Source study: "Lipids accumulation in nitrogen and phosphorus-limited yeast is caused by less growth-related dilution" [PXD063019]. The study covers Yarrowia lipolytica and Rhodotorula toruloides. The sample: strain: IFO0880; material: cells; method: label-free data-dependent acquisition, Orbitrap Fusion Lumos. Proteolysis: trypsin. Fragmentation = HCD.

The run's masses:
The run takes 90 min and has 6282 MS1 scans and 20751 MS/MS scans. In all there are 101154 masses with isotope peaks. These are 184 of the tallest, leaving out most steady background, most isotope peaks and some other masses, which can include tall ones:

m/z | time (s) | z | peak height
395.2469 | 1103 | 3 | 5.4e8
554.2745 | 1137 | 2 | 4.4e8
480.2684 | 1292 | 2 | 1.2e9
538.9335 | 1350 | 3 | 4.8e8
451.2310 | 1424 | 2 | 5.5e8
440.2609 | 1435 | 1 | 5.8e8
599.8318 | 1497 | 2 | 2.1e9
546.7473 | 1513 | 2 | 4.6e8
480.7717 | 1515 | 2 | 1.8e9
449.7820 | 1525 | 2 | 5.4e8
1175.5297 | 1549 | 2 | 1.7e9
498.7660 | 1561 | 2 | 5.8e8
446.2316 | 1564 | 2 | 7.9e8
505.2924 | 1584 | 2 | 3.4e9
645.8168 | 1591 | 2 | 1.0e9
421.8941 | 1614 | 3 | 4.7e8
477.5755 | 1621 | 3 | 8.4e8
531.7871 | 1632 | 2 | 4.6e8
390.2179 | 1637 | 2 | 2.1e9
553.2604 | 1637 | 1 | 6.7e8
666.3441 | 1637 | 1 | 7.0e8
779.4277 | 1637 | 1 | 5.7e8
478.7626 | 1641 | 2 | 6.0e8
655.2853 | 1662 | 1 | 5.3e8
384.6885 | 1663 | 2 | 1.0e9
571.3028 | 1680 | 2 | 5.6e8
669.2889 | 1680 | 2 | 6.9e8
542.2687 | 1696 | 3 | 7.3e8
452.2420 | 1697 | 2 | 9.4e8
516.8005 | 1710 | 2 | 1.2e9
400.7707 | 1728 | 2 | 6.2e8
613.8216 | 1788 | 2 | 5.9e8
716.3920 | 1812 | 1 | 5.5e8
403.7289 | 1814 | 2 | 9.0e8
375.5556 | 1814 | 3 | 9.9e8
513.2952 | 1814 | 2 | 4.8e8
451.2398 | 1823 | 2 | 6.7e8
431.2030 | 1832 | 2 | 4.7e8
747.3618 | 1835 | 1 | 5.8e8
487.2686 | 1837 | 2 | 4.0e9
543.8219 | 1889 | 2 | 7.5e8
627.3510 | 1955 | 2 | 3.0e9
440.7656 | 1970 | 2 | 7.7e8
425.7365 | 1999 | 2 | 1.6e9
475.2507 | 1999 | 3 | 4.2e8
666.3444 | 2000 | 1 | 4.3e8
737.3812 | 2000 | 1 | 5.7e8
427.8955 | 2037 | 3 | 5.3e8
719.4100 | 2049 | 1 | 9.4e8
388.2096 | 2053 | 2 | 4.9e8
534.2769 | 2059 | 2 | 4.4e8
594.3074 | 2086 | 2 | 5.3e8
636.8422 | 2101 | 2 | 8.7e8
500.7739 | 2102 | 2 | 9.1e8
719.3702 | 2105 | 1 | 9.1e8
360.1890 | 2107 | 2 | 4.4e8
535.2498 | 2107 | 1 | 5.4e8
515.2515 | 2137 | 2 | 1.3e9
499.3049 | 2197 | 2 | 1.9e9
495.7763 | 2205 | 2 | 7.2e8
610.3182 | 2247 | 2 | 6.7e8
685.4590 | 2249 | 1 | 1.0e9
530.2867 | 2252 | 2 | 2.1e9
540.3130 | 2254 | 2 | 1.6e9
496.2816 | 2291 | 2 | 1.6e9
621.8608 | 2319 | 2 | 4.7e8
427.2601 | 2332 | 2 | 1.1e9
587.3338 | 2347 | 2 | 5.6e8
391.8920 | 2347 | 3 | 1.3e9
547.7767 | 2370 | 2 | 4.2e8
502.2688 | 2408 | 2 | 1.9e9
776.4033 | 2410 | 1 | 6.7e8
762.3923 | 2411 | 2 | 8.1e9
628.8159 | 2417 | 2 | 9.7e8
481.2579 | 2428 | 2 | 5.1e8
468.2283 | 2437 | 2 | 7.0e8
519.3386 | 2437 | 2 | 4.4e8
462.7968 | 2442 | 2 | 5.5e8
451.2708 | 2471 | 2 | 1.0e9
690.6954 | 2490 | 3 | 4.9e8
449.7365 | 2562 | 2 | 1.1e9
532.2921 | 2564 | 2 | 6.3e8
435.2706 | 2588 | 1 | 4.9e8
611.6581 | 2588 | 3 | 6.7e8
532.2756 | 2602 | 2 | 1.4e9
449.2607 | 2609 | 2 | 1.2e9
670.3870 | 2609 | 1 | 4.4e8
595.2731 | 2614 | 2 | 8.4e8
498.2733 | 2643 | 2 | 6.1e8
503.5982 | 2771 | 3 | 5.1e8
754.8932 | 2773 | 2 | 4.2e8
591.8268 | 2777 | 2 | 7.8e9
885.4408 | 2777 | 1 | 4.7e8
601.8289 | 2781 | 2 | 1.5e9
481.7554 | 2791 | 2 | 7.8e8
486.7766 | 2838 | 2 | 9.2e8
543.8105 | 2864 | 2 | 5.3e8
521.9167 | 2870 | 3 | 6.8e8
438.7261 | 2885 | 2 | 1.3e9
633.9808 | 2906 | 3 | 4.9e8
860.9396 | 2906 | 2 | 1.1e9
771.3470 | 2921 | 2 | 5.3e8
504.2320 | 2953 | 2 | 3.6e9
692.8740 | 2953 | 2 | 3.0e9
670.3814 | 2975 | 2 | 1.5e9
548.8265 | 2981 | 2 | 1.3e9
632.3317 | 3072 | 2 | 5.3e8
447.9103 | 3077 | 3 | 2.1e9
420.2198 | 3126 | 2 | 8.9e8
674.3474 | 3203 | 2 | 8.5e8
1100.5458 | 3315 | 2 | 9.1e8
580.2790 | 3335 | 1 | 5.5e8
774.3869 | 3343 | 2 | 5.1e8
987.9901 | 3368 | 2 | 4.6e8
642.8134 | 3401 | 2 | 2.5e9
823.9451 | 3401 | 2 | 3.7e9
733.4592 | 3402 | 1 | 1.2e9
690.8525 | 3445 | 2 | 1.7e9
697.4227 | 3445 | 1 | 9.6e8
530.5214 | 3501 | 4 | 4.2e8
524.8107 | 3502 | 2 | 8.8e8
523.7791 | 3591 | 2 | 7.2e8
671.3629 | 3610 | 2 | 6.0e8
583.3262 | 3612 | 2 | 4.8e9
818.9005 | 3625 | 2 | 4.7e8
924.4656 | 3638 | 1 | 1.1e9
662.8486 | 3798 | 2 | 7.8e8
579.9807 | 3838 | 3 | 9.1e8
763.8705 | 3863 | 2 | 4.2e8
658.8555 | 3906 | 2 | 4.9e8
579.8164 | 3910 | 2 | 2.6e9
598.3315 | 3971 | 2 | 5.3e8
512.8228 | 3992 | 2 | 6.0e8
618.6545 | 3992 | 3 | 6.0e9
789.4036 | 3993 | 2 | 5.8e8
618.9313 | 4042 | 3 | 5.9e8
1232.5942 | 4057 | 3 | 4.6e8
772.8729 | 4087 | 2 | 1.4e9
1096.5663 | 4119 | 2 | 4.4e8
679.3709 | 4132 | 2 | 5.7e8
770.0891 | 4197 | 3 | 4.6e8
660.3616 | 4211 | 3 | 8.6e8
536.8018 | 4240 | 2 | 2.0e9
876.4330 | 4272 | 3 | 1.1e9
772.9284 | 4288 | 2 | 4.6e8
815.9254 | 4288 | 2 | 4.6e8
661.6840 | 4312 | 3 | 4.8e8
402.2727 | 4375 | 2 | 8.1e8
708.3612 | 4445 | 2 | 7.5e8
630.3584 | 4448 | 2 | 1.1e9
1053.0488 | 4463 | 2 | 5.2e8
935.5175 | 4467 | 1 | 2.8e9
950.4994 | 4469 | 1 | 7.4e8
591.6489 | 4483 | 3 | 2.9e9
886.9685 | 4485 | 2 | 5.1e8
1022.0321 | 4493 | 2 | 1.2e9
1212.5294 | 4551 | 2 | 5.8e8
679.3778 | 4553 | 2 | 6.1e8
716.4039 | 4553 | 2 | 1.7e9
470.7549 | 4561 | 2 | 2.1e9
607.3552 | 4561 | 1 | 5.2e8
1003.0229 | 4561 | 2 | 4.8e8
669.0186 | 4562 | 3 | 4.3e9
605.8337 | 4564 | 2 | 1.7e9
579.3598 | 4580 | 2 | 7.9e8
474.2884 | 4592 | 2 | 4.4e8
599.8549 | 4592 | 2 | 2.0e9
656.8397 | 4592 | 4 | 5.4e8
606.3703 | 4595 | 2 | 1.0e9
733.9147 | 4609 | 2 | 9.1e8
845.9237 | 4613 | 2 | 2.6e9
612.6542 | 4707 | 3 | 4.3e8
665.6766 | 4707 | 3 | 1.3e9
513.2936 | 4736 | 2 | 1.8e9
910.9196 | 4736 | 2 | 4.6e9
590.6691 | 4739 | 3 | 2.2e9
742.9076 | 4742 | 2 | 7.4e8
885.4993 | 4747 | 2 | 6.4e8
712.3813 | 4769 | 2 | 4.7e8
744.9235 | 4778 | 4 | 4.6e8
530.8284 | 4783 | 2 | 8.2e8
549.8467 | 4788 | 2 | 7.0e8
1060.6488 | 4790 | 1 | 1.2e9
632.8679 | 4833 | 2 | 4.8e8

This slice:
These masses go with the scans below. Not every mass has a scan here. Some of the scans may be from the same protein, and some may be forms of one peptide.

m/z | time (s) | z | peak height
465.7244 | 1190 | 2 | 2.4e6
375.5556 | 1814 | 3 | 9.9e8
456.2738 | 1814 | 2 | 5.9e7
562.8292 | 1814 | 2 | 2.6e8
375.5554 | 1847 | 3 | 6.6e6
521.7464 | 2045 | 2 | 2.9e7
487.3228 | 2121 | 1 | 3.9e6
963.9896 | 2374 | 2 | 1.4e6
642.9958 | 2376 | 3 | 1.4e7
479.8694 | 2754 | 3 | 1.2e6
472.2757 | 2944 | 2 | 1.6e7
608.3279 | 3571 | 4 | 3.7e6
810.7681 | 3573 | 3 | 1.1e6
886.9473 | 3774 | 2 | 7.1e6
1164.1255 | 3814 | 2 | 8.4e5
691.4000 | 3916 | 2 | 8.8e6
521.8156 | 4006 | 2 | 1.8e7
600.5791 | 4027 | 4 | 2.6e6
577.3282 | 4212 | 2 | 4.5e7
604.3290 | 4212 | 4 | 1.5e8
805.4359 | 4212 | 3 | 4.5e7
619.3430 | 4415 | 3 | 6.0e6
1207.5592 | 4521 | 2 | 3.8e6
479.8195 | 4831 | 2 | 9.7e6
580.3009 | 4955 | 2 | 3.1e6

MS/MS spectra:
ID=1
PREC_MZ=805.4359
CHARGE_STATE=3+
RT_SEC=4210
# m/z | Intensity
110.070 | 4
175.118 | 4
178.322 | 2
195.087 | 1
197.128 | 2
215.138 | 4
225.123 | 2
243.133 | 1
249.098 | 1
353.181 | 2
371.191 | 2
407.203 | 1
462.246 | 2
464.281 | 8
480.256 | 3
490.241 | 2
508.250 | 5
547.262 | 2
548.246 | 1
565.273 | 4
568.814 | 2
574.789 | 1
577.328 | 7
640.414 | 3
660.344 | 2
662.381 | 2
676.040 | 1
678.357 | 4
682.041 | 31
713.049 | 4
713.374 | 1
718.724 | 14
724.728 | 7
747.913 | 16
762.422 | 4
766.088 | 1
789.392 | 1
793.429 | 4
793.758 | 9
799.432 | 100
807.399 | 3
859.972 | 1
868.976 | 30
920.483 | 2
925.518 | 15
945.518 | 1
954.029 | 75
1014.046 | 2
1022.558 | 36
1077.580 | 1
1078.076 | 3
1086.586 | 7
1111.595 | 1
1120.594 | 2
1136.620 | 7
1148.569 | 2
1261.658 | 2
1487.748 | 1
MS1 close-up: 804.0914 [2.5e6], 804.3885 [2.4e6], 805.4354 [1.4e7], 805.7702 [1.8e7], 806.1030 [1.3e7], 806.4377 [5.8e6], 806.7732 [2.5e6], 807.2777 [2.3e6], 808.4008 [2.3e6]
Assignments: 175.118: y1 +R | 640.414: y6 | 464.281: y8++ +MR | 577.328: y10++ +PE | 662.381: y12++ +GI | 747.913: y14++ +GN | 868.976: y16++ +EL | 925.518: y17++ +I | 954.029: y18++ +G | 1022.558: y19++ +H | 682.041: y19+++ | 1086.586: y20++ +Q | 724.728: y20+++ | 762.422: y21+++ +I | 243.133: b2 +EI | 371.191: b3 +Q | 508.250: b4 +H | 565.273: b5 +G | 678.357: b6 +I | 807.399: b7 +E | 920.483: b8 +L | 1148.569: b11 +GNG | 574.789: b11++ | 1261.658: b12 +I | 1487.748: b14 +PE | 1120.594: b21++ | 1136.620: y10-NH3 | 568.814: y10-NH3++ | 859.972: y16-H2O++ | 945.518: y18-NH3++ | 1014.046: y19-NH3++ | 1077.580: y20-H2O++ | 1078.076: y20-NH3++ | 225.123: b2-H2O | 353.181: b3-H2O | 490.241: b4-H2O | 547.262: b5-H2O | 548.246: b5-NH3 | 660.344: b6-H2O | 789.392: b7-H2O | 480.256: b9-H2O++ | 1111.595: b21-H2O++ | 215.138: a2 | 799.432: precursor-H2O+++ | 195.087: internal-HG | 110.070: imm(H)
Best candidate: EIQHGIELGNGIPEMRPIALAR
Chance of being right: 99%
From: BY PROTMAP: gi|472585002|gb|EMS22577.1| sterol 24-C-methyltransferase [Rhodosporidium toruloides NP11] gi|647400861|emb|CDR46685.1| RHTO0S13e00188g1_1 [Rhodosporidium toruloides] (FGENESH: predicted gene_3.271, A0A0K3C8B6)

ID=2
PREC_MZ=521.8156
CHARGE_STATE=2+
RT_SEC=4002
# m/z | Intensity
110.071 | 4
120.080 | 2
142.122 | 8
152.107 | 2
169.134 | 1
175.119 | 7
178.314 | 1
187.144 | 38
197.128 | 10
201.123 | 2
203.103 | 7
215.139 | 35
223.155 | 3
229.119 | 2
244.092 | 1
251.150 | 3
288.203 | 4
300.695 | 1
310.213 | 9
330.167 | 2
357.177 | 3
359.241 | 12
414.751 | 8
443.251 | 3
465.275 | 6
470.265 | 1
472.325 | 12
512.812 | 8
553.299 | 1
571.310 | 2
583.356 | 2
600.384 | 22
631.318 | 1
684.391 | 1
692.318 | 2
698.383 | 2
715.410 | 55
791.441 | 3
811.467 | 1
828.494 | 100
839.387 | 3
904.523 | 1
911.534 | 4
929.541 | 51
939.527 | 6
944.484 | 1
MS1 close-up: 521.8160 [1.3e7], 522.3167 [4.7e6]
Assignments: 175.119: y1 +R | 288.203: y2 +L | 359.241: y3 +A | 472.325: y4 +L | 600.384: y5 +Q | 300.695: y5++ | 715.410: y6 +D | 828.494: y7 +L | 414.751: y7++ | 929.541: y8 +T | 465.275: y8++ | 215.139: b2 +IT | 443.251: b4 +LD | 571.310: b5 +Q | 684.391: b6 +L | 583.356: y5-NH3 | 698.383: y6-NH3 | 811.467: y7-NH3 | 911.534: y8-H2O | 197.128: b2-H2O | 310.213: b3-H2O | 553.299: b5-H2O | 187.144: a2 | 512.812: precursor-H2O++ | 201.123: internal-LD-CO | 229.119: internal-LD | 244.092: internal-DQ | 330.167: internal-TLD | 357.177: internal-LDQ | 470.265: internal-LDQL
Best candidate: ITLDQLALR
Chance of being right: 99%
From: 60S ribosomal protein l18 (Rt10032_c12g4689, A0A511KJW4)

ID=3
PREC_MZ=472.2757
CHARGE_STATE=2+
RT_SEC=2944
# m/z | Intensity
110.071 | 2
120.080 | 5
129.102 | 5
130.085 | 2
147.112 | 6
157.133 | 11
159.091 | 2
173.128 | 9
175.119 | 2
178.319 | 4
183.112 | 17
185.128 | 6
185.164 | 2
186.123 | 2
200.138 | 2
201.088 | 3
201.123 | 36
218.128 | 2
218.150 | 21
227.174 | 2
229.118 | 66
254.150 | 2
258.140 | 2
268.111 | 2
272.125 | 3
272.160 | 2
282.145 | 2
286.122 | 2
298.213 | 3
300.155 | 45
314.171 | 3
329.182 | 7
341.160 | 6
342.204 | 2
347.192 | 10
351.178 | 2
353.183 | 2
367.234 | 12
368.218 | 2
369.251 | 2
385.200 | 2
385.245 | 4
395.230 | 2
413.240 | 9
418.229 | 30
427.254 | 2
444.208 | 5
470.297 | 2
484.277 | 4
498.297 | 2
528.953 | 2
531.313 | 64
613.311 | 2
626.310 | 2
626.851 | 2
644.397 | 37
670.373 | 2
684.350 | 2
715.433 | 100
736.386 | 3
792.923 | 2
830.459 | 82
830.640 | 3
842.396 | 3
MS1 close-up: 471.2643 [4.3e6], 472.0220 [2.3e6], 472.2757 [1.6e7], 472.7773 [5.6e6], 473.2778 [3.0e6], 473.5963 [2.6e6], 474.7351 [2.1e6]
Assignments: 147.112: y1 +K | 218.150: y2 +A | 347.192: y3 +E | 418.229: y4 +A | 531.313: y5 +L | 644.397: y6 +L | 715.433: y7 +A | 830.459: y8 +D | 229.118: b2 +LD | 300.155: b3 +A | 413.240: b4 +L | 129.102: y1-H2O | 130.085: y1-NH3 | 200.138: y2-H2O | 329.182: y3-H2O | 282.145: b3-H2O | 395.230: b4-H2O | 201.123: a2 | 272.160: a3 | 385.245: a4 | 157.133: internal-AL-CO | 185.128: internal-AL | 201.088: internal-AE | 227.174: internal-LL | 272.125: internal-AEA | 298.213: internal-ALL | 314.171: internal-LAE | 369.251: internal-ALLA | 427.254: internal-LLAE
Best candidate: LDALLAEAK
Chance of being right: 99%
From: vesicle-fusing ATPase (Rt10032_c07g3090, A0A511KFC3)

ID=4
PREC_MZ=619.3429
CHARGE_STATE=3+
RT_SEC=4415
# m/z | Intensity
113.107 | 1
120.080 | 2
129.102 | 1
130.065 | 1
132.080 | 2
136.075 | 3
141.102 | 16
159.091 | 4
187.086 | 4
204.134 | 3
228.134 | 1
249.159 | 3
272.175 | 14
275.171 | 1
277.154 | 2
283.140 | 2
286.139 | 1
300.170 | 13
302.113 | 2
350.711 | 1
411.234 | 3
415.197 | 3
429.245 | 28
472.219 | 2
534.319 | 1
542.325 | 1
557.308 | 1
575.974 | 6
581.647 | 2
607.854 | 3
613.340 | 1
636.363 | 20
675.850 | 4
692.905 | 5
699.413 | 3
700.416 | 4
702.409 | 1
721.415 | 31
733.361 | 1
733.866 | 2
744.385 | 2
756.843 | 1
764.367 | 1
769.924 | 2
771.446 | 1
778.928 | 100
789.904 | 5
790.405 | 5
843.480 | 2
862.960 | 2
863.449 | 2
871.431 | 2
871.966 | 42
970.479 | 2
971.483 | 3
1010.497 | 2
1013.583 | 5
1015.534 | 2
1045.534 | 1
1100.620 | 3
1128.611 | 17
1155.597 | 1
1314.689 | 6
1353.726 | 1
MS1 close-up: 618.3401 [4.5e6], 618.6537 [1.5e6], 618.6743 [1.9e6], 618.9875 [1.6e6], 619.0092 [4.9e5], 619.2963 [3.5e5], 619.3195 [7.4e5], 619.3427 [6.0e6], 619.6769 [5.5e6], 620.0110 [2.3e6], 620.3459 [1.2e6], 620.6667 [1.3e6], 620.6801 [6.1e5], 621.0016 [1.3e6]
Assignments: 204.134: y2 +GK | 275.171: y3 +A | 429.245: y5 +PG | 542.325: y6 +I | 534.319: y11++ | 607.854: y12++ +F | 636.363: y13++ +G | 692.905: y14++ +L | 721.415: y15++ +G | 778.928: y16++ +D | 871.966: y17++ +W | 581.647: y17+++ | 300.170: b2 +IW | 415.197: b3 +D | 472.219: b4 +G | 1314.689: b12 | 129.102: y1-H2O | 769.924: y16-H2O++ | 862.960: y17-H2O++ | 863.449: y17-NH3++ | 272.175: a2 | 613.340: precursor-H2O+++ | 228.134: internal-GLG | 283.140: internal-PGAG | 286.139: internal-DGL | 302.113: internal-WD | 120.080: imm(F) | 159.091: imm(W)
Best candidate: IWDGLGFQRAGLIPGAGK
Chance of being right: 99%
From: FGENESH: predicted gene_9.358 protein (FGENESH: predicted gene_9.358, A0A0K3CPN4)

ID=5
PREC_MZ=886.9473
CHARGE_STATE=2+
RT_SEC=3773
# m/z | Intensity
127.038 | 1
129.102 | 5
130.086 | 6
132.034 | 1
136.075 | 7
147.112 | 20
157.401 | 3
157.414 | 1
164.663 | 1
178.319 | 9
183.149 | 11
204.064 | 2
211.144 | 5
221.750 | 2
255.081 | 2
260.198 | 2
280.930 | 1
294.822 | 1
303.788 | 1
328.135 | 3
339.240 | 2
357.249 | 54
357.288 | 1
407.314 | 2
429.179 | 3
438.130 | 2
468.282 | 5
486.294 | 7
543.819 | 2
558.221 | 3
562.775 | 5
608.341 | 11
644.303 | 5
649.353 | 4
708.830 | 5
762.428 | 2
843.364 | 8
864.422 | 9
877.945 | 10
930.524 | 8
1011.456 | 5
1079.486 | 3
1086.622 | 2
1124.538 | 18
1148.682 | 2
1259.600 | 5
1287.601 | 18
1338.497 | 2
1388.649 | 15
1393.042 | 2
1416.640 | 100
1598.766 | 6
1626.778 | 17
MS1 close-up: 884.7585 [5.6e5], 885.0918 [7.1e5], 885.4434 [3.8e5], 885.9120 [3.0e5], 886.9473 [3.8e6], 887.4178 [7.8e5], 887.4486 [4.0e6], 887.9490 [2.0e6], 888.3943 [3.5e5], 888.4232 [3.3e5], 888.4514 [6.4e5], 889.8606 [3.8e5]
Assignments: 147.112: y1 +K | 260.198: y2 +I | 357.249: y3 +P | 486.294: y4 +E | 649.353: y5 +Y | 762.428: y6 +L | 930.524: y8 +PA | 1086.622: y9 +R | 543.819: y9++ | 608.341: y10++ +E | 328.135: b2 +C[Nethylmaleimide]V | 429.179: b3 +T | 558.221: b4 +E | 843.364: b6 +ER | 1011.456: b8 +PA | 1124.538: b9 +L | 562.775: b9++ | 1287.601: b10 +Y | 644.303: b10++ | 1416.640: b11 +E | 708.830: b11++ | 1626.778: b13 +PI | 129.102: y1-H2O | 130.086: y1-NH3 | 339.240: y3-H2O | 468.282: y4-H2O | 1259.600: a10 | 1388.649: a11 | 877.945: precursor-H2O++ | 183.149: internal-PI-CO | 211.144: internal-PI | 136.075: imm(Y)
Best candidate: C[Nethylmaleimide]VTEERPALYEPIK
Chance of being right: 99%
From: Fe2OG dioxygenase domain-containing protein (AAT19DRAFT_14068, A0A2T0AAR1)

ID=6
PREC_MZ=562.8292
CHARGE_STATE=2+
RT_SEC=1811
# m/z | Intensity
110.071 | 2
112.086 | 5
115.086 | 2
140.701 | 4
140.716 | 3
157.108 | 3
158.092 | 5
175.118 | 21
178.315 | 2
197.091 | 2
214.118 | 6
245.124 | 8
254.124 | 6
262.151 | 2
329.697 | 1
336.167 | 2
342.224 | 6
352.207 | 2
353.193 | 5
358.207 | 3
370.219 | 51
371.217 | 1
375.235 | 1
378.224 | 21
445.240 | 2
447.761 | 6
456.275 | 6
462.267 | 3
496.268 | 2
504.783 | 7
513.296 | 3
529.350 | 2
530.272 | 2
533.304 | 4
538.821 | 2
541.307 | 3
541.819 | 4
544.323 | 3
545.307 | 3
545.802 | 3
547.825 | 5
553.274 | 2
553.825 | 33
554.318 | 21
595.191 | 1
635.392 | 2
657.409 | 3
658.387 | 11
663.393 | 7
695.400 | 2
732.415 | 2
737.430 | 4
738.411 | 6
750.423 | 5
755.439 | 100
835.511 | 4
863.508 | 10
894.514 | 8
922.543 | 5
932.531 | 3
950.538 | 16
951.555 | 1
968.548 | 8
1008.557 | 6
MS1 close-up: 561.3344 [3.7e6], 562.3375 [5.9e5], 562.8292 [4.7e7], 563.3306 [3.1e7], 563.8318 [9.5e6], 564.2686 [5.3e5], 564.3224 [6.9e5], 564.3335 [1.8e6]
Assignments: 175.118: y1 +R | 262.151: y2 +S | 375.235: y3 +L | 462.267: y4 +S | 658.387: y6 +PV | 329.697: y6++ | 755.439: y7 +P | 378.224: y7++ | 456.275: y8++ +R | 513.296: y9++ +N | 214.118: b2 +VN | 370.219: b3 +R | 663.393: b6 +PPV | 750.423: b7 +S | 863.508: b8 +L | 950.538: b9 +S | 157.108: y1-H2O | 158.092: y1-NH3 | 245.124: y2-NH3 | 358.207: y3-NH3 | 445.240: y4-NH3 | 737.430: y7-H2O | 738.411: y7-NH3 | 894.514: y8-NH3 | 447.761: y8-NH3++ | 1008.557: y9-NH3 | 504.783: y9-NH3++ | 197.091: b2-NH3 | 352.207: b3-H2O | 353.193: b3-NH3 | 732.415: b7-H2O | 932.531: b9-H2O | 342.224: a3 | 835.511: a8 | 922.543: a9 | 553.825: precursor-H2O++ | 554.318: precursor-NH3++ | 112.086: imm(R-NH3)
Best candidate: VNRPPVSLSR
Chance of being right: 99%
From: 60S ribosomal protein l18 (Rt10032_c12g4689, A0A511KJW4)

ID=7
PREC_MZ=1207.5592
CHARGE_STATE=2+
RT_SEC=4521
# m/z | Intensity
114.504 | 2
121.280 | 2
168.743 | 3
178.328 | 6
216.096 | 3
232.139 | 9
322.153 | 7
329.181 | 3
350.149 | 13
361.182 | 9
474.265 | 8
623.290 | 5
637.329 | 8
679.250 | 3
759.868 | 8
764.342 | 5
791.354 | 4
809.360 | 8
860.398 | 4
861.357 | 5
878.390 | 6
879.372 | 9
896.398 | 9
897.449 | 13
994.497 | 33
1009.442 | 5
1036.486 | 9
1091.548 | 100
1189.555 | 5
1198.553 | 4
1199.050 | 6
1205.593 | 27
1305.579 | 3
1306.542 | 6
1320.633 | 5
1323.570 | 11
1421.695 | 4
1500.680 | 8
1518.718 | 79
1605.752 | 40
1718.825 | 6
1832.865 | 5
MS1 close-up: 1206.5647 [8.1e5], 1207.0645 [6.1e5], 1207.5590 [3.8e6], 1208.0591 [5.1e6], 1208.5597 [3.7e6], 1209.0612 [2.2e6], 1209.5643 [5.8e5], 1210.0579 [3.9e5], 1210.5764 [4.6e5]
Assignments: 232.139: y2 +GR | 361.182: y3 +E | 474.265: y4 +I | 637.329: y5 +Y | 897.449: y7 +PY | 994.497: y8 +P | 1091.548: y9 +P | 1205.593: y10 +N | 1320.633: y11 +D | 1421.695: y12 +T | 1518.718: y13 +P | 759.868: y13++ | 1605.752: y14 +S | 1718.825: y15 +L | 1832.865: y16 +N | 350.149: b2 +WY | 809.360: b6 | 896.398: b7 +S | 1323.570: b11 | 679.250: b5-NH3 | 791.354: b6-H2O | 878.390: b7-H2O | 879.372: b7-NH3 | 1305.579: b11-H2O | 1306.542: b11-NH3 | 322.153: a2 | 1198.553: precursor-H2O++ | 1199.050: precursor-NH3++ | 216.096: internal-TN | 329.181: internal-TNL
Best candidate: WYMTNLSPTDNPPPYYIEGR
Chance of being right: 99%
From: Uncharacterized protein (FGENESH: predicted gene_14.197, A0A0K3CU84)

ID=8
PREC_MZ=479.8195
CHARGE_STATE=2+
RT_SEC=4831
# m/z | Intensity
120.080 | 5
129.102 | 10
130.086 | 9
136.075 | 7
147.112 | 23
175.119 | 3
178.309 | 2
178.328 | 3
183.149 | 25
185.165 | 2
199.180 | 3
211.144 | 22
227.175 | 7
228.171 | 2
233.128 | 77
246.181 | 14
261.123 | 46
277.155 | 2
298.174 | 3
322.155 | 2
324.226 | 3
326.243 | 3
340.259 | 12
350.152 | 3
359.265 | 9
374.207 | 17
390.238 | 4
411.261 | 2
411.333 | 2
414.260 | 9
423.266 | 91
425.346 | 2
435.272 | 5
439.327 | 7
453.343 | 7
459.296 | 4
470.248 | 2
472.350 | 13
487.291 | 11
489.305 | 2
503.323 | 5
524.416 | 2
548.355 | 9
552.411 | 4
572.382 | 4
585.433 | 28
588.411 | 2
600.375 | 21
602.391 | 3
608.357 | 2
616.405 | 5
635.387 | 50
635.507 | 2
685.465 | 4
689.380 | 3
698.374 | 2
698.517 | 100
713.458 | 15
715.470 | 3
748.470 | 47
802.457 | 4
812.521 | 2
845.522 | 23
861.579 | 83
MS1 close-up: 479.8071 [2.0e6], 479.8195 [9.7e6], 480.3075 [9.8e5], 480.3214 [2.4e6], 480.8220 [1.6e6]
Assignments: 147.112: y1 +K | 246.181: y2 +V | 359.265: y3 +L | 472.350: y4 +L | 585.433: y5 +L | 698.517: y6 +L | 861.579: y7 +Y | 261.123: b2 +PY | 374.207: b3 +L | 487.291: b4 +L | 600.375: b5 +L | 713.458: b6 +L | 812.521: b7 +V | 129.102: y1-H2O | 130.086: y1-NH3 | 228.171: y2-H2O | 233.128: a2 | 459.296: a4 | 572.382: a5 | 685.465: a6 | 199.180: internal-LL-CO | 227.175: internal-LL | 277.155: internal-YL | 326.243: internal-LLV | 340.259: internal-LLL | 390.238: internal-YLL | 439.327: internal-LLLV | 453.343: internal-LLLL | 503.323: internal-YLLL | 136.075: imm(Y)
Best candidate: PYLLLLVK
Chance of being right: 99%
From: 60S ribosomal protein l18 (Rt10032_c12g4689, A0A511KJW4)

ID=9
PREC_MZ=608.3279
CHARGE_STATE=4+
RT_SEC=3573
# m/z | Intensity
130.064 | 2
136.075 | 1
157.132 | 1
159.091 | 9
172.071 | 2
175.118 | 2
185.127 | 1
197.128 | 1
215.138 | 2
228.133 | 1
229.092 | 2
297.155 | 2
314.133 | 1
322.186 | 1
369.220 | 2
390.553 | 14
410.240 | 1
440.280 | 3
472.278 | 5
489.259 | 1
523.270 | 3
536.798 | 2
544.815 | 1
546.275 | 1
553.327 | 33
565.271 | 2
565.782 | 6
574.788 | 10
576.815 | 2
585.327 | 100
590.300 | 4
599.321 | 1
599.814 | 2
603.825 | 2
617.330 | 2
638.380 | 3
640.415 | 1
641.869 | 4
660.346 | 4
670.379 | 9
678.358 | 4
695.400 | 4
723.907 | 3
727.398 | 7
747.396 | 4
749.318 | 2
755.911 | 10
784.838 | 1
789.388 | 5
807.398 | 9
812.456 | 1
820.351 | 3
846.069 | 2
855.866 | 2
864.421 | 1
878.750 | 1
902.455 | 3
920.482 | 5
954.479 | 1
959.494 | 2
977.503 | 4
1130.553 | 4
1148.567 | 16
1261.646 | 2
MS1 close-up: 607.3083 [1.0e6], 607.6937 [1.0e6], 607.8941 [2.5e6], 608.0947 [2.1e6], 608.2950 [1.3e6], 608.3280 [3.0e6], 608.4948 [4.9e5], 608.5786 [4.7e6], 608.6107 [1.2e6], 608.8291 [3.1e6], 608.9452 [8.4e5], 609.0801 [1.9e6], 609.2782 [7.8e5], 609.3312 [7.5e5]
Against scan 1, this peptide measures about 16.00 Da heavier. Recurring here: that scan's b6, b7, b8, b11, b11++, b12, y1 and y6. Moved by the same mass, divided by the ion's charge: that scan's y8++ to 472.278, y10++ to 585.327, y12++ to 670.379, y14++ to 755.911.
Assignments: 175.118: y1 +R | 640.415: y6 | 472.278: y8++ +M[Oxidation]R | 536.798: y9++ +E | 585.327: y10++ +P | 390.553: y10+++ | 641.869: y11++ +I | 670.379: y12++ +G | 727.398: y13++ +N | 755.911: y14++ +G | 812.456: y15++ +L | 565.271: b5 | 678.358: b6 +I | 807.398: b7 +E | 920.482: b8 +L | 977.503: b9 +G | 489.259: b9++ | 546.275: b10++ +N | 1148.567: b11 +G | 574.788: b11++ | 1261.646: b12 +I | 440.280: y8-CH4SO++ | 553.327: y10-CH4SO++ | 576.815: y10-NH3++ | 638.380: y12-CH4SO++ | 695.400: y13-CH4SO++ | 723.907: y14-CH4SO++ | 747.396: y14-NH3++ | 660.346: b6-H2O | 789.388: b7-H2O | 959.494: b9-H2O | 1130.553: b11-H2O | 565.782: b11-H2O++ | 215.138: a2 | 603.825: precursor-H2O++++ | 157.132: internal-IA-CO | 172.071: internal-GN | 185.127: internal-IA | 229.092: internal-GNG
Best candidate: EIQHGIELGNGIPEM[Oxidation]RPIALAR
Chance of being right: 99%
From: BY PROTMAP: gi|472585002|gb|EMS22577.1| sterol 24-C-methyltransferase [Rhodosporidium toruloides NP11] gi|647400861|emb|CDR46685.1| RHTO0S13e00188g1_1 [Rhodosporidium toruloides] (FGENESH: predicted gene_3.271, A0A0K3C8B6)

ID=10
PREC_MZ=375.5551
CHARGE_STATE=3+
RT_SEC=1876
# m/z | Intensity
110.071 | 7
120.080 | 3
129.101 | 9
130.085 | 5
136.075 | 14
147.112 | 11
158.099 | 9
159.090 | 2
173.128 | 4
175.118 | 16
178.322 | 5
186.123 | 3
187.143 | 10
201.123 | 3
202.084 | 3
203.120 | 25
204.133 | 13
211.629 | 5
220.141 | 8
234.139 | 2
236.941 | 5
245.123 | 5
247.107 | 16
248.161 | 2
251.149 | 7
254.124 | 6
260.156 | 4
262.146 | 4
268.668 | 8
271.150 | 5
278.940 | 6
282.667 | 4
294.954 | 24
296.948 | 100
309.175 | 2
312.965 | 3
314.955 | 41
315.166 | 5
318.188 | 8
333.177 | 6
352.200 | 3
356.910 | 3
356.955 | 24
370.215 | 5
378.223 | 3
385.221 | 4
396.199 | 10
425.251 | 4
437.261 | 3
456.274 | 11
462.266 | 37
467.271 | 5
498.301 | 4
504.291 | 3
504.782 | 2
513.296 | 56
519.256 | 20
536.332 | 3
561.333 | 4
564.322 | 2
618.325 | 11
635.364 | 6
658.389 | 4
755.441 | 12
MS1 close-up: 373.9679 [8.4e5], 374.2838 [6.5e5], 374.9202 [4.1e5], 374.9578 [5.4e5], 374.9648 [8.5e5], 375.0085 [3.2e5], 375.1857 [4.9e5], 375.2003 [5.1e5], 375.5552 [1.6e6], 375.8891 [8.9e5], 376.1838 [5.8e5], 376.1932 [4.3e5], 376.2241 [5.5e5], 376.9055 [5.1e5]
The same neutral mass as scan 6, at another charge. Shared peaks include scan 6's y1, y2, y4, y6, y7, y7++, y8++ and y9++.
Assignments: 175.118: y1 +R | 262.146: y2 +S | 462.266: y4 +SL | 561.333: y5 +V | 658.389: y6 +P | 755.441: y7 +P | 378.223: y7++ | 456.274: y8++ +R | 513.296: y9++ +N | 370.215: b3 +VNR | 467.271: b4 +P | 234.139: b4++ | 564.322: b5 +P | 282.667: b5++ | 245.123: y2-NH3 | 504.291: y9-H2O++ | 504.782: y9-NH3++ | 186.123: a2 | 536.332: a5
Best candidate: VNRPPVSLSR
Chance of being right: 99%
From: 60S ribosomal protein l18 (Rt10032_c12g4689, A0A511KJW4)

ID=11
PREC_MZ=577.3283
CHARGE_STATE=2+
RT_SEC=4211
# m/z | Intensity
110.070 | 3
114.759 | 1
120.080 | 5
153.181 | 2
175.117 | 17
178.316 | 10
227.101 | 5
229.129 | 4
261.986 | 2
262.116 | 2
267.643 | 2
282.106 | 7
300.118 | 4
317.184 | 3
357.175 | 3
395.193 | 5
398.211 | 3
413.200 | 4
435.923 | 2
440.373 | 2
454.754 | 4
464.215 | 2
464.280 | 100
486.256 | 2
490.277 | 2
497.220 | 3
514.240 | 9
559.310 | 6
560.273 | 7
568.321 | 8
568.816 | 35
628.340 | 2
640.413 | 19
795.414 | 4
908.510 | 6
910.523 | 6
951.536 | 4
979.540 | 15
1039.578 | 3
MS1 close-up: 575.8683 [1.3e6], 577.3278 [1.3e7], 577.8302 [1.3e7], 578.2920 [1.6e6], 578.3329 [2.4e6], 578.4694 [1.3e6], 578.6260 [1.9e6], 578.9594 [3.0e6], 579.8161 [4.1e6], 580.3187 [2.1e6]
Compared with scan 1, the neutral mass is about 1260.64 Da lighter. The two peak together, so the shorter may have broken off the longer in the ion source. Shared peaks include scan 1's y1, y6 and y8++. Shifted by that mass, divided by the ion's charge: that scan's b14 to 227.101 (b2 here), b21++ to 490.277 (b9++ here).
Assignments: 175.117: y1 +R | 640.413: y6 | 464.280: y8++ +MR | 227.101: b2 +PE | 514.240: b4 +MR | 795.414: b7 +PIA | 398.211: b7++ | 908.510: b8 +L | 454.754: b8++ | 979.540: b9 +A | 490.277: b9++ | 229.129: y2-NH3 | 910.523: y8-NH3 | 1039.578: y9-NH3 | 497.220: b4-NH3 | 951.536: a9 | 568.321: precursor-H2O++ | 568.816: precursor-NH3++
Best candidate: PEMRPIALAR
Chance of being right: 98%
From: BY PROTMAP: gi|472585002|gb|EMS22577.1| sterol 24-C-methyltransferase [Rhodosporidium toruloides NP11] gi|647400861|emb|CDR46685.1| RHTO0S13e00188g1_1 [Rhodosporidium toruloides] (FGENESH: predicted gene_3.271, A0A0K3C8B6)

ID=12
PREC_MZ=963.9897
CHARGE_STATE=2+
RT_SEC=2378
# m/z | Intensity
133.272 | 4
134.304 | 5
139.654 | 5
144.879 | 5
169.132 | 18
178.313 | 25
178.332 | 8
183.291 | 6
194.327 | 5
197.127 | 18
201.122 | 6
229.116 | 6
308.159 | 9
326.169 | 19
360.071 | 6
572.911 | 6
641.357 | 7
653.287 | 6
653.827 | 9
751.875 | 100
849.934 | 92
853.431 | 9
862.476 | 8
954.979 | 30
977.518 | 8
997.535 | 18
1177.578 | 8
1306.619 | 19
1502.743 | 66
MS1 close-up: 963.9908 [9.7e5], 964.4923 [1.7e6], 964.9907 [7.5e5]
Assignments: 862.476: y8 | 1177.578: y11 +AED | 1306.619: y12 +E | 1502.743: y14 +PV | 751.875: y14++ | 849.934: y16++ +PV | 229.116: b2 +EV | 326.169: b3 +P | 308.159: b3-H2O | 201.122: a2 | 954.979: precursor-H2O++ | 169.132: internal-VP-CO | 197.127: internal-VP
Best candidate: EVPVPVEAEDGSSQTVRK
Chance of being right: 90%
From: a variant or close relative of vesicle-fusing ATPase (Rt10032_c07g3090, A0A511KFC3)

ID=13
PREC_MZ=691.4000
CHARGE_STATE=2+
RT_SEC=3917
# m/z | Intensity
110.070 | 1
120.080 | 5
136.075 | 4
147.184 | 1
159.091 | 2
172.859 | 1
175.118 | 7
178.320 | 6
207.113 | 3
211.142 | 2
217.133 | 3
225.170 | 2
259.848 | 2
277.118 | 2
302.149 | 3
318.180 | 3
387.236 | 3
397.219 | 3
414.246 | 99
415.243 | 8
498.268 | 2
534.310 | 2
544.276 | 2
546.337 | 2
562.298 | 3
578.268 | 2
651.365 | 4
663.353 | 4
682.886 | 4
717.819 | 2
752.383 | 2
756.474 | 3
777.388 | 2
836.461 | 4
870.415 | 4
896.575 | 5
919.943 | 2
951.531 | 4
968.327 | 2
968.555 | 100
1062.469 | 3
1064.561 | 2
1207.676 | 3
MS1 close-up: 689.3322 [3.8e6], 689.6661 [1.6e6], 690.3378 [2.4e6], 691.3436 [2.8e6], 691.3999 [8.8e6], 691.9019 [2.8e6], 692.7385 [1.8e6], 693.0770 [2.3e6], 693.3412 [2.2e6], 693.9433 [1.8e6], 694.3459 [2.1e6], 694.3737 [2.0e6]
Assignments: 175.118: y1 +R | 414.246: y4 +PAA | 836.461: y8 | 546.337: b4 | 756.474: b6 +PL | 968.555: b8 +PD | 1207.676: b11 +PAA | 397.219: y4-NH3 | 415.243: b3-H2O | 951.531: b8-NH3 | 682.886: precursor-NH3++ | 211.142: internal-IP | 136.075: imm(Y)
Best candidate: RIYIPLPDPAAR
Chance of being right: 80%
Runners-up: anything else [20%]
From: vesicle-fusing ATPase (Rt10032_c07g3090, A0A511KFC3), if the peptide is right

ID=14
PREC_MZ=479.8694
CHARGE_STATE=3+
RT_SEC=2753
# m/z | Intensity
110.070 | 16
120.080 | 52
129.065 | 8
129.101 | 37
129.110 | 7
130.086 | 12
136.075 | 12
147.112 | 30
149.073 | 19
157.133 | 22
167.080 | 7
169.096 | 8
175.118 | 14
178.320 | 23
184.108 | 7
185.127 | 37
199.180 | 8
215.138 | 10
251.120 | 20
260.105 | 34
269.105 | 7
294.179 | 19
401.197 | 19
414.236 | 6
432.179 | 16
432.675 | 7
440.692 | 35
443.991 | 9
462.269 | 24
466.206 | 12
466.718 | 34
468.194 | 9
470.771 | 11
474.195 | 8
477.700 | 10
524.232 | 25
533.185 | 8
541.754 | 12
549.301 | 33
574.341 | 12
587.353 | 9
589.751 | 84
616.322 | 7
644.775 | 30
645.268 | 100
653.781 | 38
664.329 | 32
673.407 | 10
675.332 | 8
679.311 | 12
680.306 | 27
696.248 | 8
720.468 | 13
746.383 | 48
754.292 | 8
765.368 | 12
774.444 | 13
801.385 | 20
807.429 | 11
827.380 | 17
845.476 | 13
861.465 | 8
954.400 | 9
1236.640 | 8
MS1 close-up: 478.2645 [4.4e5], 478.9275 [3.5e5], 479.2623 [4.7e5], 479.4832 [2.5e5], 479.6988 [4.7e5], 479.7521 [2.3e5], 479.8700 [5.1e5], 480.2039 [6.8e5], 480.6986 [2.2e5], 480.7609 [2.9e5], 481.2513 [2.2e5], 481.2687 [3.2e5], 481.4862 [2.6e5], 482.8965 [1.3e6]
Assignments: 147.112: y1 +K | 294.179: y2 +F | 462.269: y4 +PA | 549.301: y5 +S | 664.329: y6 +N[Deamidated] | 801.385: y7 +H | 401.197: y7++ | 466.718: y8++ +M | 524.232: y9++ +D | 589.751: y10++ +M | 653.781: y11++ +Q | 260.105: b2 +MQ | 129.101: y1-H2O | 130.086: y1-NH3 | 644.775: y11-H2O++ | 645.268: y11-NH3++ | 474.195: precursor-NH3+++ | 169.096: internal-PA | 269.105: internal-MH | 110.070: imm(H) | 120.080: imm(F)
Best candidate: MQMDMHN[Deamidated]SPAFK
Chance of being right: 99%
From: Fe2OG dioxygenase domain-containing protein (AAT19DRAFT_14068, A0A2T0AAR1)

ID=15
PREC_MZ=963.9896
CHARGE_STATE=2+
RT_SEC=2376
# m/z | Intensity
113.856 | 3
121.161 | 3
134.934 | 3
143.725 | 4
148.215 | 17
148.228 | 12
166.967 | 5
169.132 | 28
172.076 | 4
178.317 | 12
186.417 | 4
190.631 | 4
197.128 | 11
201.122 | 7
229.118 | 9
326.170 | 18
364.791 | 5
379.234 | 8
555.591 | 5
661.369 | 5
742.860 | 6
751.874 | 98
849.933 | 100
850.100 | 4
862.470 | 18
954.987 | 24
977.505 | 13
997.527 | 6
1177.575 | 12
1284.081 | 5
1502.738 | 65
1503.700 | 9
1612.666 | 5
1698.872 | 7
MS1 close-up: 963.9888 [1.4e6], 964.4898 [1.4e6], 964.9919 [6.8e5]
The same precursor as scan 12 and at about the same time. Shared peaks include that scan's b2, b3, y8, y11, y14, y14++ and y16++.
Assignments: 862.470: y8 | 977.505: y9 +D | 1177.575: y11 +AE | 1502.738: y14 +PVE | 751.874: y14++ | 1698.872: y16 +PV | 849.933: y16++ | 229.118: b2 +EV | 326.170: b3 +P | 742.860: y14-H2O++ | 201.122: a2 | 954.987: precursor-H2O++ | 169.132: internal-VP-CO | 197.128: internal-VP
Best candidate: EVPVPVEAEDGSSQTVRK
Chance of being right: 90%
From: a variant or close relative of vesicle-fusing ATPase (Rt10032_c07g3090, A0A511KFC3)

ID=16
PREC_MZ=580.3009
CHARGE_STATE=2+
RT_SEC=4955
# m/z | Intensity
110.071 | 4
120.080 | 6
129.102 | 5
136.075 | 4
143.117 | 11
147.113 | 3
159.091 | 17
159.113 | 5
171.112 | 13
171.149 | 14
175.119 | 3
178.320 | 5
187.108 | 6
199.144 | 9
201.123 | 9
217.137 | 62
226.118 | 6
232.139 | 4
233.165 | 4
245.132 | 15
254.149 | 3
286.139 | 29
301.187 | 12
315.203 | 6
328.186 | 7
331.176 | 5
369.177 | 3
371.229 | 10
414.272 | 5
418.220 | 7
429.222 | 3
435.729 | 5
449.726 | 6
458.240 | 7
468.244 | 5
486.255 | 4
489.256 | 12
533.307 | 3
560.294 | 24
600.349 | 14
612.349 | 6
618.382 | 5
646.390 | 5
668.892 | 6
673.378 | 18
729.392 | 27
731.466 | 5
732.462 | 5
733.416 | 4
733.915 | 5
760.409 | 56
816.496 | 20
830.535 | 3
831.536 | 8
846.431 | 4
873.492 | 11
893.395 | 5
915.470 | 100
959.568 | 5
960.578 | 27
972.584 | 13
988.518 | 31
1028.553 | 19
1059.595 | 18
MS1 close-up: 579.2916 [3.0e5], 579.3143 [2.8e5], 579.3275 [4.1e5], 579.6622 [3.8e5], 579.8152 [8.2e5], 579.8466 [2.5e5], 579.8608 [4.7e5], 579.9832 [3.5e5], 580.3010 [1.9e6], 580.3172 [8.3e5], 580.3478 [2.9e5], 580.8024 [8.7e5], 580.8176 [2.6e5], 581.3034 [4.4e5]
Assignments: 147.113: y1 +K | 301.187: y3 +GP | 414.272: y4 +L | 600.349: y5 +W | 729.392: y6 +E | 915.470: y7 +W | 458.240: y7++ | 1028.553: y8 +L | 245.132: b2 +ML | 129.102: y1-H2O | 449.726: y7-NH3++ | 217.137: a2 | 159.091: imm(W)
Best candidate: MLWEWLGPK
Chance of being right: 99%
From: a variant or close relative of vesicle-fusing ATPase (Rt10032_c07g3090, A0A511KFC3)
Probable second peptide in the scan: VVEVLTGLLSK, charge 2, m/z 579.36; its peaks: 199.144: b2 | 328.186: b3 | 618.382: y6 | 731.466: y7 | 830.535: y8

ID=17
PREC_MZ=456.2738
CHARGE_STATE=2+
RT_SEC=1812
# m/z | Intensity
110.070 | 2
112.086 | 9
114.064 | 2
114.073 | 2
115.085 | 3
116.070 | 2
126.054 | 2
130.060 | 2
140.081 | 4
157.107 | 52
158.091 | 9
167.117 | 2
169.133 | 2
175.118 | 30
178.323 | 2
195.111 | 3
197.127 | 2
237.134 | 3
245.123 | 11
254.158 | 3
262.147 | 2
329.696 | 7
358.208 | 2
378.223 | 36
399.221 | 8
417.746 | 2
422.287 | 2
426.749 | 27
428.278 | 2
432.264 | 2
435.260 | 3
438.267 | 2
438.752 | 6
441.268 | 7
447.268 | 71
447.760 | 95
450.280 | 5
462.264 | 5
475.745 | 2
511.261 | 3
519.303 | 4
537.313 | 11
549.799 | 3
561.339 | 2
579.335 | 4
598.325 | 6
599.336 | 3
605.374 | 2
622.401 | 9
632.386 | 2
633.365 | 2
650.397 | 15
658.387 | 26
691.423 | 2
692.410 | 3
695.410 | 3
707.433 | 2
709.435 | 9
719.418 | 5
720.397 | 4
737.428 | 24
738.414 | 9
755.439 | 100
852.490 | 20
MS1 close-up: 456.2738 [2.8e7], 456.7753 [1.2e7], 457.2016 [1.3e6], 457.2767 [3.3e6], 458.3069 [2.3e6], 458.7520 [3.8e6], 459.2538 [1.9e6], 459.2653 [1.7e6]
Relative to scan 10, this peptide measures about 213.11 Da lighter. Shared peaks include that scan's y1, y2, y4, y5, y6, y7 and y7++. Shifted by that mass: that scan's b4 to 254.158 (b2 here).
Assignments: 175.118: y1 +R | 262.147: y2 +S | 462.264: y4 +SL | 561.339: y5 +V | 658.387: y6 +P | 329.696: y6++ | 755.439: y7 +P | 378.223: y7++ | 254.158: b2 +RP | 450.280: b4 +PV | 537.313: b5 +S | 650.397: b6 +L | 737.428: b7 +S | 157.107: y1-H2O | 158.091: y1-NH3 | 245.123: y2-NH3 | 358.208: y3-NH3 | 738.414: y7-NH3 | 237.134: b2-NH3 | 519.303: b5-H2O | 632.386: b6-H2O | 633.365: b6-NH3 | 719.418: b7-H2O | 720.397: b7-NH3 | 422.287: a4 | 622.401: a6 | 709.435: a7 | 447.268: precursor-H2O++ | 447.760: precursor-NH3++ | 167.117: internal-PP-CO | 169.133: internal-PV-CO | 195.111: internal-PP | 197.127: internal-PV | 112.086: imm(R-NH3)
Best candidate: RPPVSLSR
Chance of being right: 99%
From: 60S ribosomal protein l18 (Rt10032_c12g4689, A0A511KJW4)

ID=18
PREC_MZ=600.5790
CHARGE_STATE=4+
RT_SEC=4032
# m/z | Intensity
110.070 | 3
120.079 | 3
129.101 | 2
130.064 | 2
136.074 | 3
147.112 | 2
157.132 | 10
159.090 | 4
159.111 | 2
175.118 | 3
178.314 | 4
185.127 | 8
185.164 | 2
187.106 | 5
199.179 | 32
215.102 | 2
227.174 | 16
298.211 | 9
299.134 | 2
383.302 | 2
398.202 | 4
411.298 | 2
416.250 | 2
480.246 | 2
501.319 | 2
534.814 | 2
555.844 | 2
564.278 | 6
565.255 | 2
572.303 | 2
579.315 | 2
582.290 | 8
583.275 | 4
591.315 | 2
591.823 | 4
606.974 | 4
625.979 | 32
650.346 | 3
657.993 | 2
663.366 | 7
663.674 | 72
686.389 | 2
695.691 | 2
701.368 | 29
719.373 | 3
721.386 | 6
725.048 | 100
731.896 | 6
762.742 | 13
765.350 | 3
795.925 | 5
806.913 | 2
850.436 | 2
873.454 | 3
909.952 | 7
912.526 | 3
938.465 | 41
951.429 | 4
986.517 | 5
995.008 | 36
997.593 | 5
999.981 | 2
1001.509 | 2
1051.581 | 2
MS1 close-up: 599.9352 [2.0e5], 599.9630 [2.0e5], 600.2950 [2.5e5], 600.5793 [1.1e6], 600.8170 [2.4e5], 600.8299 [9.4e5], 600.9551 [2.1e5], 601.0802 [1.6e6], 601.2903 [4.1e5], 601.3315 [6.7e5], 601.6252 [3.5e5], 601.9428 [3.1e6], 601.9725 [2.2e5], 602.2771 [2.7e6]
Assignments: 175.118: y1 +R | 501.319: y4 +NLV | 912.526: y8 | 534.814: y9++ +R | 663.366: y11++ +QE | 731.896: y12++ +H | 795.925: y13++ +Q | 909.952: y14++ +C[Nethylmaleimide] | 606.974: y14+++ | 938.465: y15++ +G | 625.979: y15+++ | 995.008: y16++ +L | 663.674: y16+++ | 701.368: y17+++ +I | 725.048: y18+++ +A | 762.742: y19+++ +L | 227.174: b2 +LL | 298.211: b3 +A | 411.298: b4 +I | 199.179: a2 | 383.302: a4 | 157.132: internal-LA-CO | 159.111: internal-SV-CO | 185.127: internal-LA | 187.106: internal-SV | 110.070: imm(H)
Best candidate: LLAILGC[Nethylmaleimide]QHQERPSVQNLVR
Chance of being right: 99%
From: a variant or close relative of vesicle-fusing ATPase (Rt10032_c07g3090, A0A511KFC3)

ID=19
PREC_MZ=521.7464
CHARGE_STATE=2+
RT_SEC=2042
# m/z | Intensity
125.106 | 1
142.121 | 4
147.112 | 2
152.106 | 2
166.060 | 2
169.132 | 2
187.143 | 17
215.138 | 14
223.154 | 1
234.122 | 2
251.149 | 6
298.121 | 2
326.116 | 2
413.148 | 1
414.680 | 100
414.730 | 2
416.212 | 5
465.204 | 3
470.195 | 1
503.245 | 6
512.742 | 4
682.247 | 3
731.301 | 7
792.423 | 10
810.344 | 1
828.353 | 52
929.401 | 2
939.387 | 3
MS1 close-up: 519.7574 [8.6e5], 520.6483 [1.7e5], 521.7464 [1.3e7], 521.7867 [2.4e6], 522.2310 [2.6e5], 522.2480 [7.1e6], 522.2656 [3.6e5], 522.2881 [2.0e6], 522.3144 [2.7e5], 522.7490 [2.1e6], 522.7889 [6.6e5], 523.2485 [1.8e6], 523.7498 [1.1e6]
Assignments: 147.112: y1 +K | 416.212: y4 +PGD | 503.245: y5 +S | 731.301: y6 +C[Nethylmaleimide] | 828.353: y7 +P | 414.680: y7++ | 929.401: y8 +T | 465.204: y8++ | 215.138: b2 +LT | 810.344: y7-H2O | 187.143: a2 | 512.742: precursor-H2O++ | 298.121: internal-PC[Nethylmaleimide]-CO | 326.116: internal-PC[Nethylmaleimide] | 413.148: internal-PC[Nethylmaleimide]S | 682.247: internal-PC[Nethylmaleimide]SPGD
Best candidate: LTPC[Nethylmaleimide]SPGDK
Chance of being right: 99%
From: vesicle-fusing ATPase (Rt10032_c07g3090, A0A511KFC3)

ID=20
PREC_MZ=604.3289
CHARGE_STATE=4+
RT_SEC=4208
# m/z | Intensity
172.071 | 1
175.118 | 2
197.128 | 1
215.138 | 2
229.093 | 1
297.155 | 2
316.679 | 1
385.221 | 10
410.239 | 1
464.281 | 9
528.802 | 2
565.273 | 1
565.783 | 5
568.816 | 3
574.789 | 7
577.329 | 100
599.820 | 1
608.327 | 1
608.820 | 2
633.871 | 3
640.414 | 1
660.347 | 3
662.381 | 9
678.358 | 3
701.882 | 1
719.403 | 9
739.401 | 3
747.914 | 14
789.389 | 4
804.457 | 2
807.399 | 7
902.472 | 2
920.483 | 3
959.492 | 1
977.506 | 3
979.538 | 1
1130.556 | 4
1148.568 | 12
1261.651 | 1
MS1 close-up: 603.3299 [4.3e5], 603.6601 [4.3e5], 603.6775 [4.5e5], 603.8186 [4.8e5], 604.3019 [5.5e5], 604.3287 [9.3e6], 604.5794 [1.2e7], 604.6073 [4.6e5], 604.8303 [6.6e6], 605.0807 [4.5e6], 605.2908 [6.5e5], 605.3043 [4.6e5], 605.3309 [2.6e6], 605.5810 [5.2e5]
Same neutral mass as scan 1, at another charge and at about the same time. Recurring here: that scan's b11++, b12, y1, y6, y8++, y10++, y12++ and y14++.
Assignments: 175.118: y1 +R | 640.414: y6 | 464.281: y8++ +MR | 528.802: y9++ +E | 577.329: y10++ +P | 385.221: y10+++ | 633.871: y11++ +I | 662.381: y12++ +G | 719.403: y13++ +N | 747.914: y14++ +G | 804.457: y15++ +L | 565.273: b5 | 678.358: b6 +I | 807.399: b7 +E | 920.483: b8 +L | 977.506: b9 +G | 1148.568: b11 +NG | 574.789: b11++ | 1261.651: b12 +I | 568.816: y10-NH3++ | 739.401: y14-NH3++ | 660.347: b6-H2O | 789.389: b7-H2O | 902.472: b8-H2O | 959.492: b9-H2O | 1130.556: b11-H2O | 565.783: b11-H2O++ | 215.138: a2 | 172.071: internal-GN | 229.093: internal-GNG
Best candidate: EIQHGIELGNGIPEMRPIALAR
Chance of being right: 99%
From: BY PROTMAP: gi|472585002|gb|EMS22577.1| sterol 24-C-methyltransferase [Rhodosporidium toruloides NP11] gi|647400861|emb|CDR46685.1| RHTO0S13e00188g1_1 [Rhodosporidium toruloides] (FGENESH: predicted gene_3.271, A0A0K3C8B6)

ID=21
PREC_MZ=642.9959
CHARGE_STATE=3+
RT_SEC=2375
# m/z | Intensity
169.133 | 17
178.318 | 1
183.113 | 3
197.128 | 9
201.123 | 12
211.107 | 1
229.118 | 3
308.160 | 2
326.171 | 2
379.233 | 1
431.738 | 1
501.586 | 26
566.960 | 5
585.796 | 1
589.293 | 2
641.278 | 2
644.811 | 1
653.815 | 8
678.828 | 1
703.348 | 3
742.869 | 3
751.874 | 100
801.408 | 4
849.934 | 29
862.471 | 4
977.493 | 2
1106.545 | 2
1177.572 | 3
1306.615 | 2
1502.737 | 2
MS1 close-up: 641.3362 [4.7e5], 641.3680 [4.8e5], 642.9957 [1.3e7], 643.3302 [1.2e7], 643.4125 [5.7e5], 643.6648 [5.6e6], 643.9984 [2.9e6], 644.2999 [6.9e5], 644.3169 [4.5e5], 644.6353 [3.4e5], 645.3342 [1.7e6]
The same neutral mass as scan 12, in a different charge state and at about the same time. Recurring here: scan 12's b2, b3, y8, y11, y12, y14, y14++ and y16++.
Assignments: 862.471: y8 | 431.738: y8++ | 977.493: y9 +D | 1106.545: y10 +E | 1177.572: y11 +A | 589.293: y11++ | 1306.615: y12 +E | 653.815: y12++ | 703.348: y13++ +V | 1502.737: y14 +P | 751.874: y14++ | 801.408: y15++ +V | 849.934: y16++ +P | 566.960: y16+++ | 229.118: b2 +EV | 326.171: b3 +P | 644.811: y12-H2O++ | 742.869: y14-H2O++ | 211.107: b2-H2O | 308.160: b3-H2O | 201.123: a2 | 169.133: internal-VP-CO | 197.128: internal-VP | 641.278: internal-PVEAED
Best candidate: EVPVPVEAEDGSSQTVRK
Chance of being right: 99%
From: a variant or close relative of vesicle-fusing ATPase (Rt10032_c07g3090, A0A511KFC3)

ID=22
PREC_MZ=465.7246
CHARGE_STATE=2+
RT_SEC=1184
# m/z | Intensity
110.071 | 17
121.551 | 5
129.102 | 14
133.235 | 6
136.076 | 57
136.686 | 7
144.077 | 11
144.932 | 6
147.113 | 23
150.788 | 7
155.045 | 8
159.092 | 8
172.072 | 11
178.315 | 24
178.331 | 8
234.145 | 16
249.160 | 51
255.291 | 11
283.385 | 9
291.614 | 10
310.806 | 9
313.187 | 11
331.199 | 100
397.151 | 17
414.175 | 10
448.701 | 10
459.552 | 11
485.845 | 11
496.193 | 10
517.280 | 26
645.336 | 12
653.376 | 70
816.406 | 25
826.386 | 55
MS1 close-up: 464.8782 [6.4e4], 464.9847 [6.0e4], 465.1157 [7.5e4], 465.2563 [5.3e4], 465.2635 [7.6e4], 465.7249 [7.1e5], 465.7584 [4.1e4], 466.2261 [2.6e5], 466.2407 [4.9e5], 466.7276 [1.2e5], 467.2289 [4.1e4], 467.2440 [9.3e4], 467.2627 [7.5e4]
Assignments: 147.113: y1 +K | 234.145: y2 +S | 331.199: y3 +P | 517.280: y4 +W | 645.336: y5 +Q | 816.406: y7 +GN | 172.072: b2 +NG | 414.175: b4 +NQ | 129.102: y1-H2O | 313.187: y3-H2O | 155.045: b2-NH3 | 397.151: b4-NH3 | 144.077: a2 | 159.092: imm(W)
Best candidate: NGNQWPSK
Chance of being right: 99%
From: Fe2OG dioxygenase domain-containing protein (AAT19DRAFT_14068, A0A2T0AAR1)

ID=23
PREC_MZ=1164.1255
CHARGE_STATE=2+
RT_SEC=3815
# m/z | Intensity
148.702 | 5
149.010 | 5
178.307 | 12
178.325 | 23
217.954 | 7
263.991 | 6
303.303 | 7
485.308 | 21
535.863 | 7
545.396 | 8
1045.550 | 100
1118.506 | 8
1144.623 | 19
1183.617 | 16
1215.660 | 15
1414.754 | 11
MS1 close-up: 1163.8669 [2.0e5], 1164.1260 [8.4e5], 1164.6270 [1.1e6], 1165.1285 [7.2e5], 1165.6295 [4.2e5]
Assignments: 485.308: y5 | 1045.550: y11 | 1144.623: y12 +V | 1215.660: y13 +A | 1414.754: y15 +AQ | 1183.617: b12
Best candidate: ILALTSENAAQAVPSTSSTPGLAK
Chance of being right: 60%
Runners-up: anything else [40%]
From: FGENESH: predicted gene_9.358 protein (FGENESH: predicted gene_9.358, A0A0K3CPN4), if the peptide is right

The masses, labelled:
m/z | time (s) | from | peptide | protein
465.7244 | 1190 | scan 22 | NGNQWPSK | Fe2OG dioxygenase domain-containing protein (A0A2T0AAR1)
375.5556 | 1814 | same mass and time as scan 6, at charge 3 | VNRPPVSLSR | 60S ribosomal protein l18 (A0A511KJW4)
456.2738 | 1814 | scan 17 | RPPVSLSR | 60S ribosomal protein l18 (A0A511KJW4)
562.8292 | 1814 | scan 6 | VNRPPVSLSR | 60S ribosomal protein l18 (A0A511KJW4)
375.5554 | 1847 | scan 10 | VNRPPVSLSR | 60S ribosomal protein l18 (A0A511KJW4)
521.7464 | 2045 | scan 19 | LTPC[Nethylmaleimide]SPGDK | vesicle-fusing ATPase (A0A511KFC3)
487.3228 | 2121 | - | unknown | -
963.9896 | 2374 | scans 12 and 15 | EVPVPVEAEDGSSQTVRK | a variant or close relative of vesicle-fusing ATPase (A0A511KFC3)
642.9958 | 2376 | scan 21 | EVPVPVEAEDGSSQTVRK | a variant or close relative of vesicle-fusing ATPase (A0A511KFC3)
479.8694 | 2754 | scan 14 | MQMDMHN[Deamidated]SPAFK | Fe2OG dioxygenase domain-containing protein (A0A2T0AAR1)
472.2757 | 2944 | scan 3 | LDALLAEAK | vesicle-fusing ATPase (A0A511KFC3)
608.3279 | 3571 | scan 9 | EIQHGIELGNGIPEM[Oxidation]RPIALAR | BY PROTMAP: gi|472585002|gb|EMS22577.1| sterol 24-C-methyltransferase [Rhodosporidium toruloides NP11] gi|647400861|emb|CDR46685.1| RHTO0S13e00188g1_1 [Rhodosporidium toruloides] (A0A0K3C8B6)
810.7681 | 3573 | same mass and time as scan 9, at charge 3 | EIQHGIELGNGIPEM[Oxidation]RPIALAR | BY PROTMAP: gi|472585002|gb|EMS22577.1| sterol 24-C-methyltransferase [Rhodosporidium toruloides NP11] gi|647400861|emb|CDR46685.1| RHTO0S13e00188g1_1 [Rhodosporidium toruloides] (A0A0K3C8B6)
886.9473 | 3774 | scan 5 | C[Nethylmaleimide]VTEERPALYEPIK | Fe2OG dioxygenase domain-containing protein (A0A2T0AAR1)
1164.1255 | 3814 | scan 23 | ILALTSENAAQAVPSTSSTPGLAK (uncertain) | FGENESH: predicted gene_9.358 protein (A0A0K3CPN4), if the peptide is right
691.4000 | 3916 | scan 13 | RIYIPLPDPAAR (uncertain) | vesicle-fusing ATPase (A0A511KFC3), if the peptide is right
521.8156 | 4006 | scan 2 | ITLDQLALR | 60S ribosomal protein l18 (A0A511KJW4)
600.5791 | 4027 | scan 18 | LLAILGC[Nethylmaleimide]QHQERPSVQNLVR | a variant or close relative of vesicle-fusing ATPase (A0A511KFC3)
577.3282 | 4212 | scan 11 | PEMRPIALAR | BY PROTMAP: gi|472585002|gb|EMS22577.1| sterol 24-C-methyltransferase [Rhodosporidium toruloides NP11] gi|647400861|emb|CDR46685.1| RHTO0S13e00188g1_1 [Rhodosporidium toruloides] (A0A0K3C8B6)
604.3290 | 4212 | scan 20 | EIQHGIELGNGIPEMRPIALAR | BY PROTMAP: gi|472585002|gb|EMS22577.1| sterol 24-C-methyltransferase [Rhodosporidium toruloides NP11] gi|647400861|emb|CDR46685.1| RHTO0S13e00188g1_1 [Rhodosporidium toruloides] (A0A0K3C8B6)
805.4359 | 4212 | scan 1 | EIQHGIELGNGIPEMRPIALAR | BY PROTMAP: gi|472585002|gb|EMS22577.1| sterol 24-C-methyltransferase [Rhodosporidium toruloides NP11] gi|647400861|emb|CDR46685.1| RHTO0S13e00188g1_1 [Rhodosporidium toruloides] (A0A0K3C8B6)
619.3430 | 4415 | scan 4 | IWDGLGFQRAGLIPGAGK | FGENESH: predicted gene_9.358 protein (A0A0K3CPN4)
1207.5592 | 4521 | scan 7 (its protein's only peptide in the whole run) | WYMTNLSPTDNPPPYYIEGR | Uncharacterized protein (A0A0K3CU84) (rests on one peptide)
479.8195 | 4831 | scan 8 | PYLLLLVK | 60S ribosomal protein l18 (A0A511KJW4)
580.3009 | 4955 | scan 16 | MLWEWLGPK | a variant or close relative of vesicle-fusing ATPase (A0A511KFC3)

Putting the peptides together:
- Scans 1, 9, 11 and 20: 2 peptides of BY PROTMAP: gi|472585002|gb|EMS22577.1| sterol 24-C-methyltransferase [Rhodosporidium toruloides NP11] gi|647400861|emb|CDR46685.1| RHTO0S13e00188g1_1 [Rhodosporidium toruloides] (FGENESH: predicted gene_3.271, A0A0K3C8B6). These scans cover residues 227-248 of its 358 residues.
- Scans 2, 6, 8, 10 and 17: 4 peptides of 60S ribosomal protein l18 (Rt10032_c12g4689, A0A511KJW4). These scans cover residues 44-51, 77-86 and 145-153 of its 208 residues.
- Scans 3, 12, 15, 16, 18, 19 and 21: 5 peptides of vesicle-fusing ATPase (Rt10032_c07g3090, A0A511KFC3) or of its close relatives. Scan 13 may belong here too.
- Scans 5, 14 and 22: 3 peptides of Fe2OG dioxygenase domain-containing protein (AAT19DRAFT_14068, A0A2T0AAR1). These scans cover residues 190-201, 238-245 and 406-419 of its 433 residues.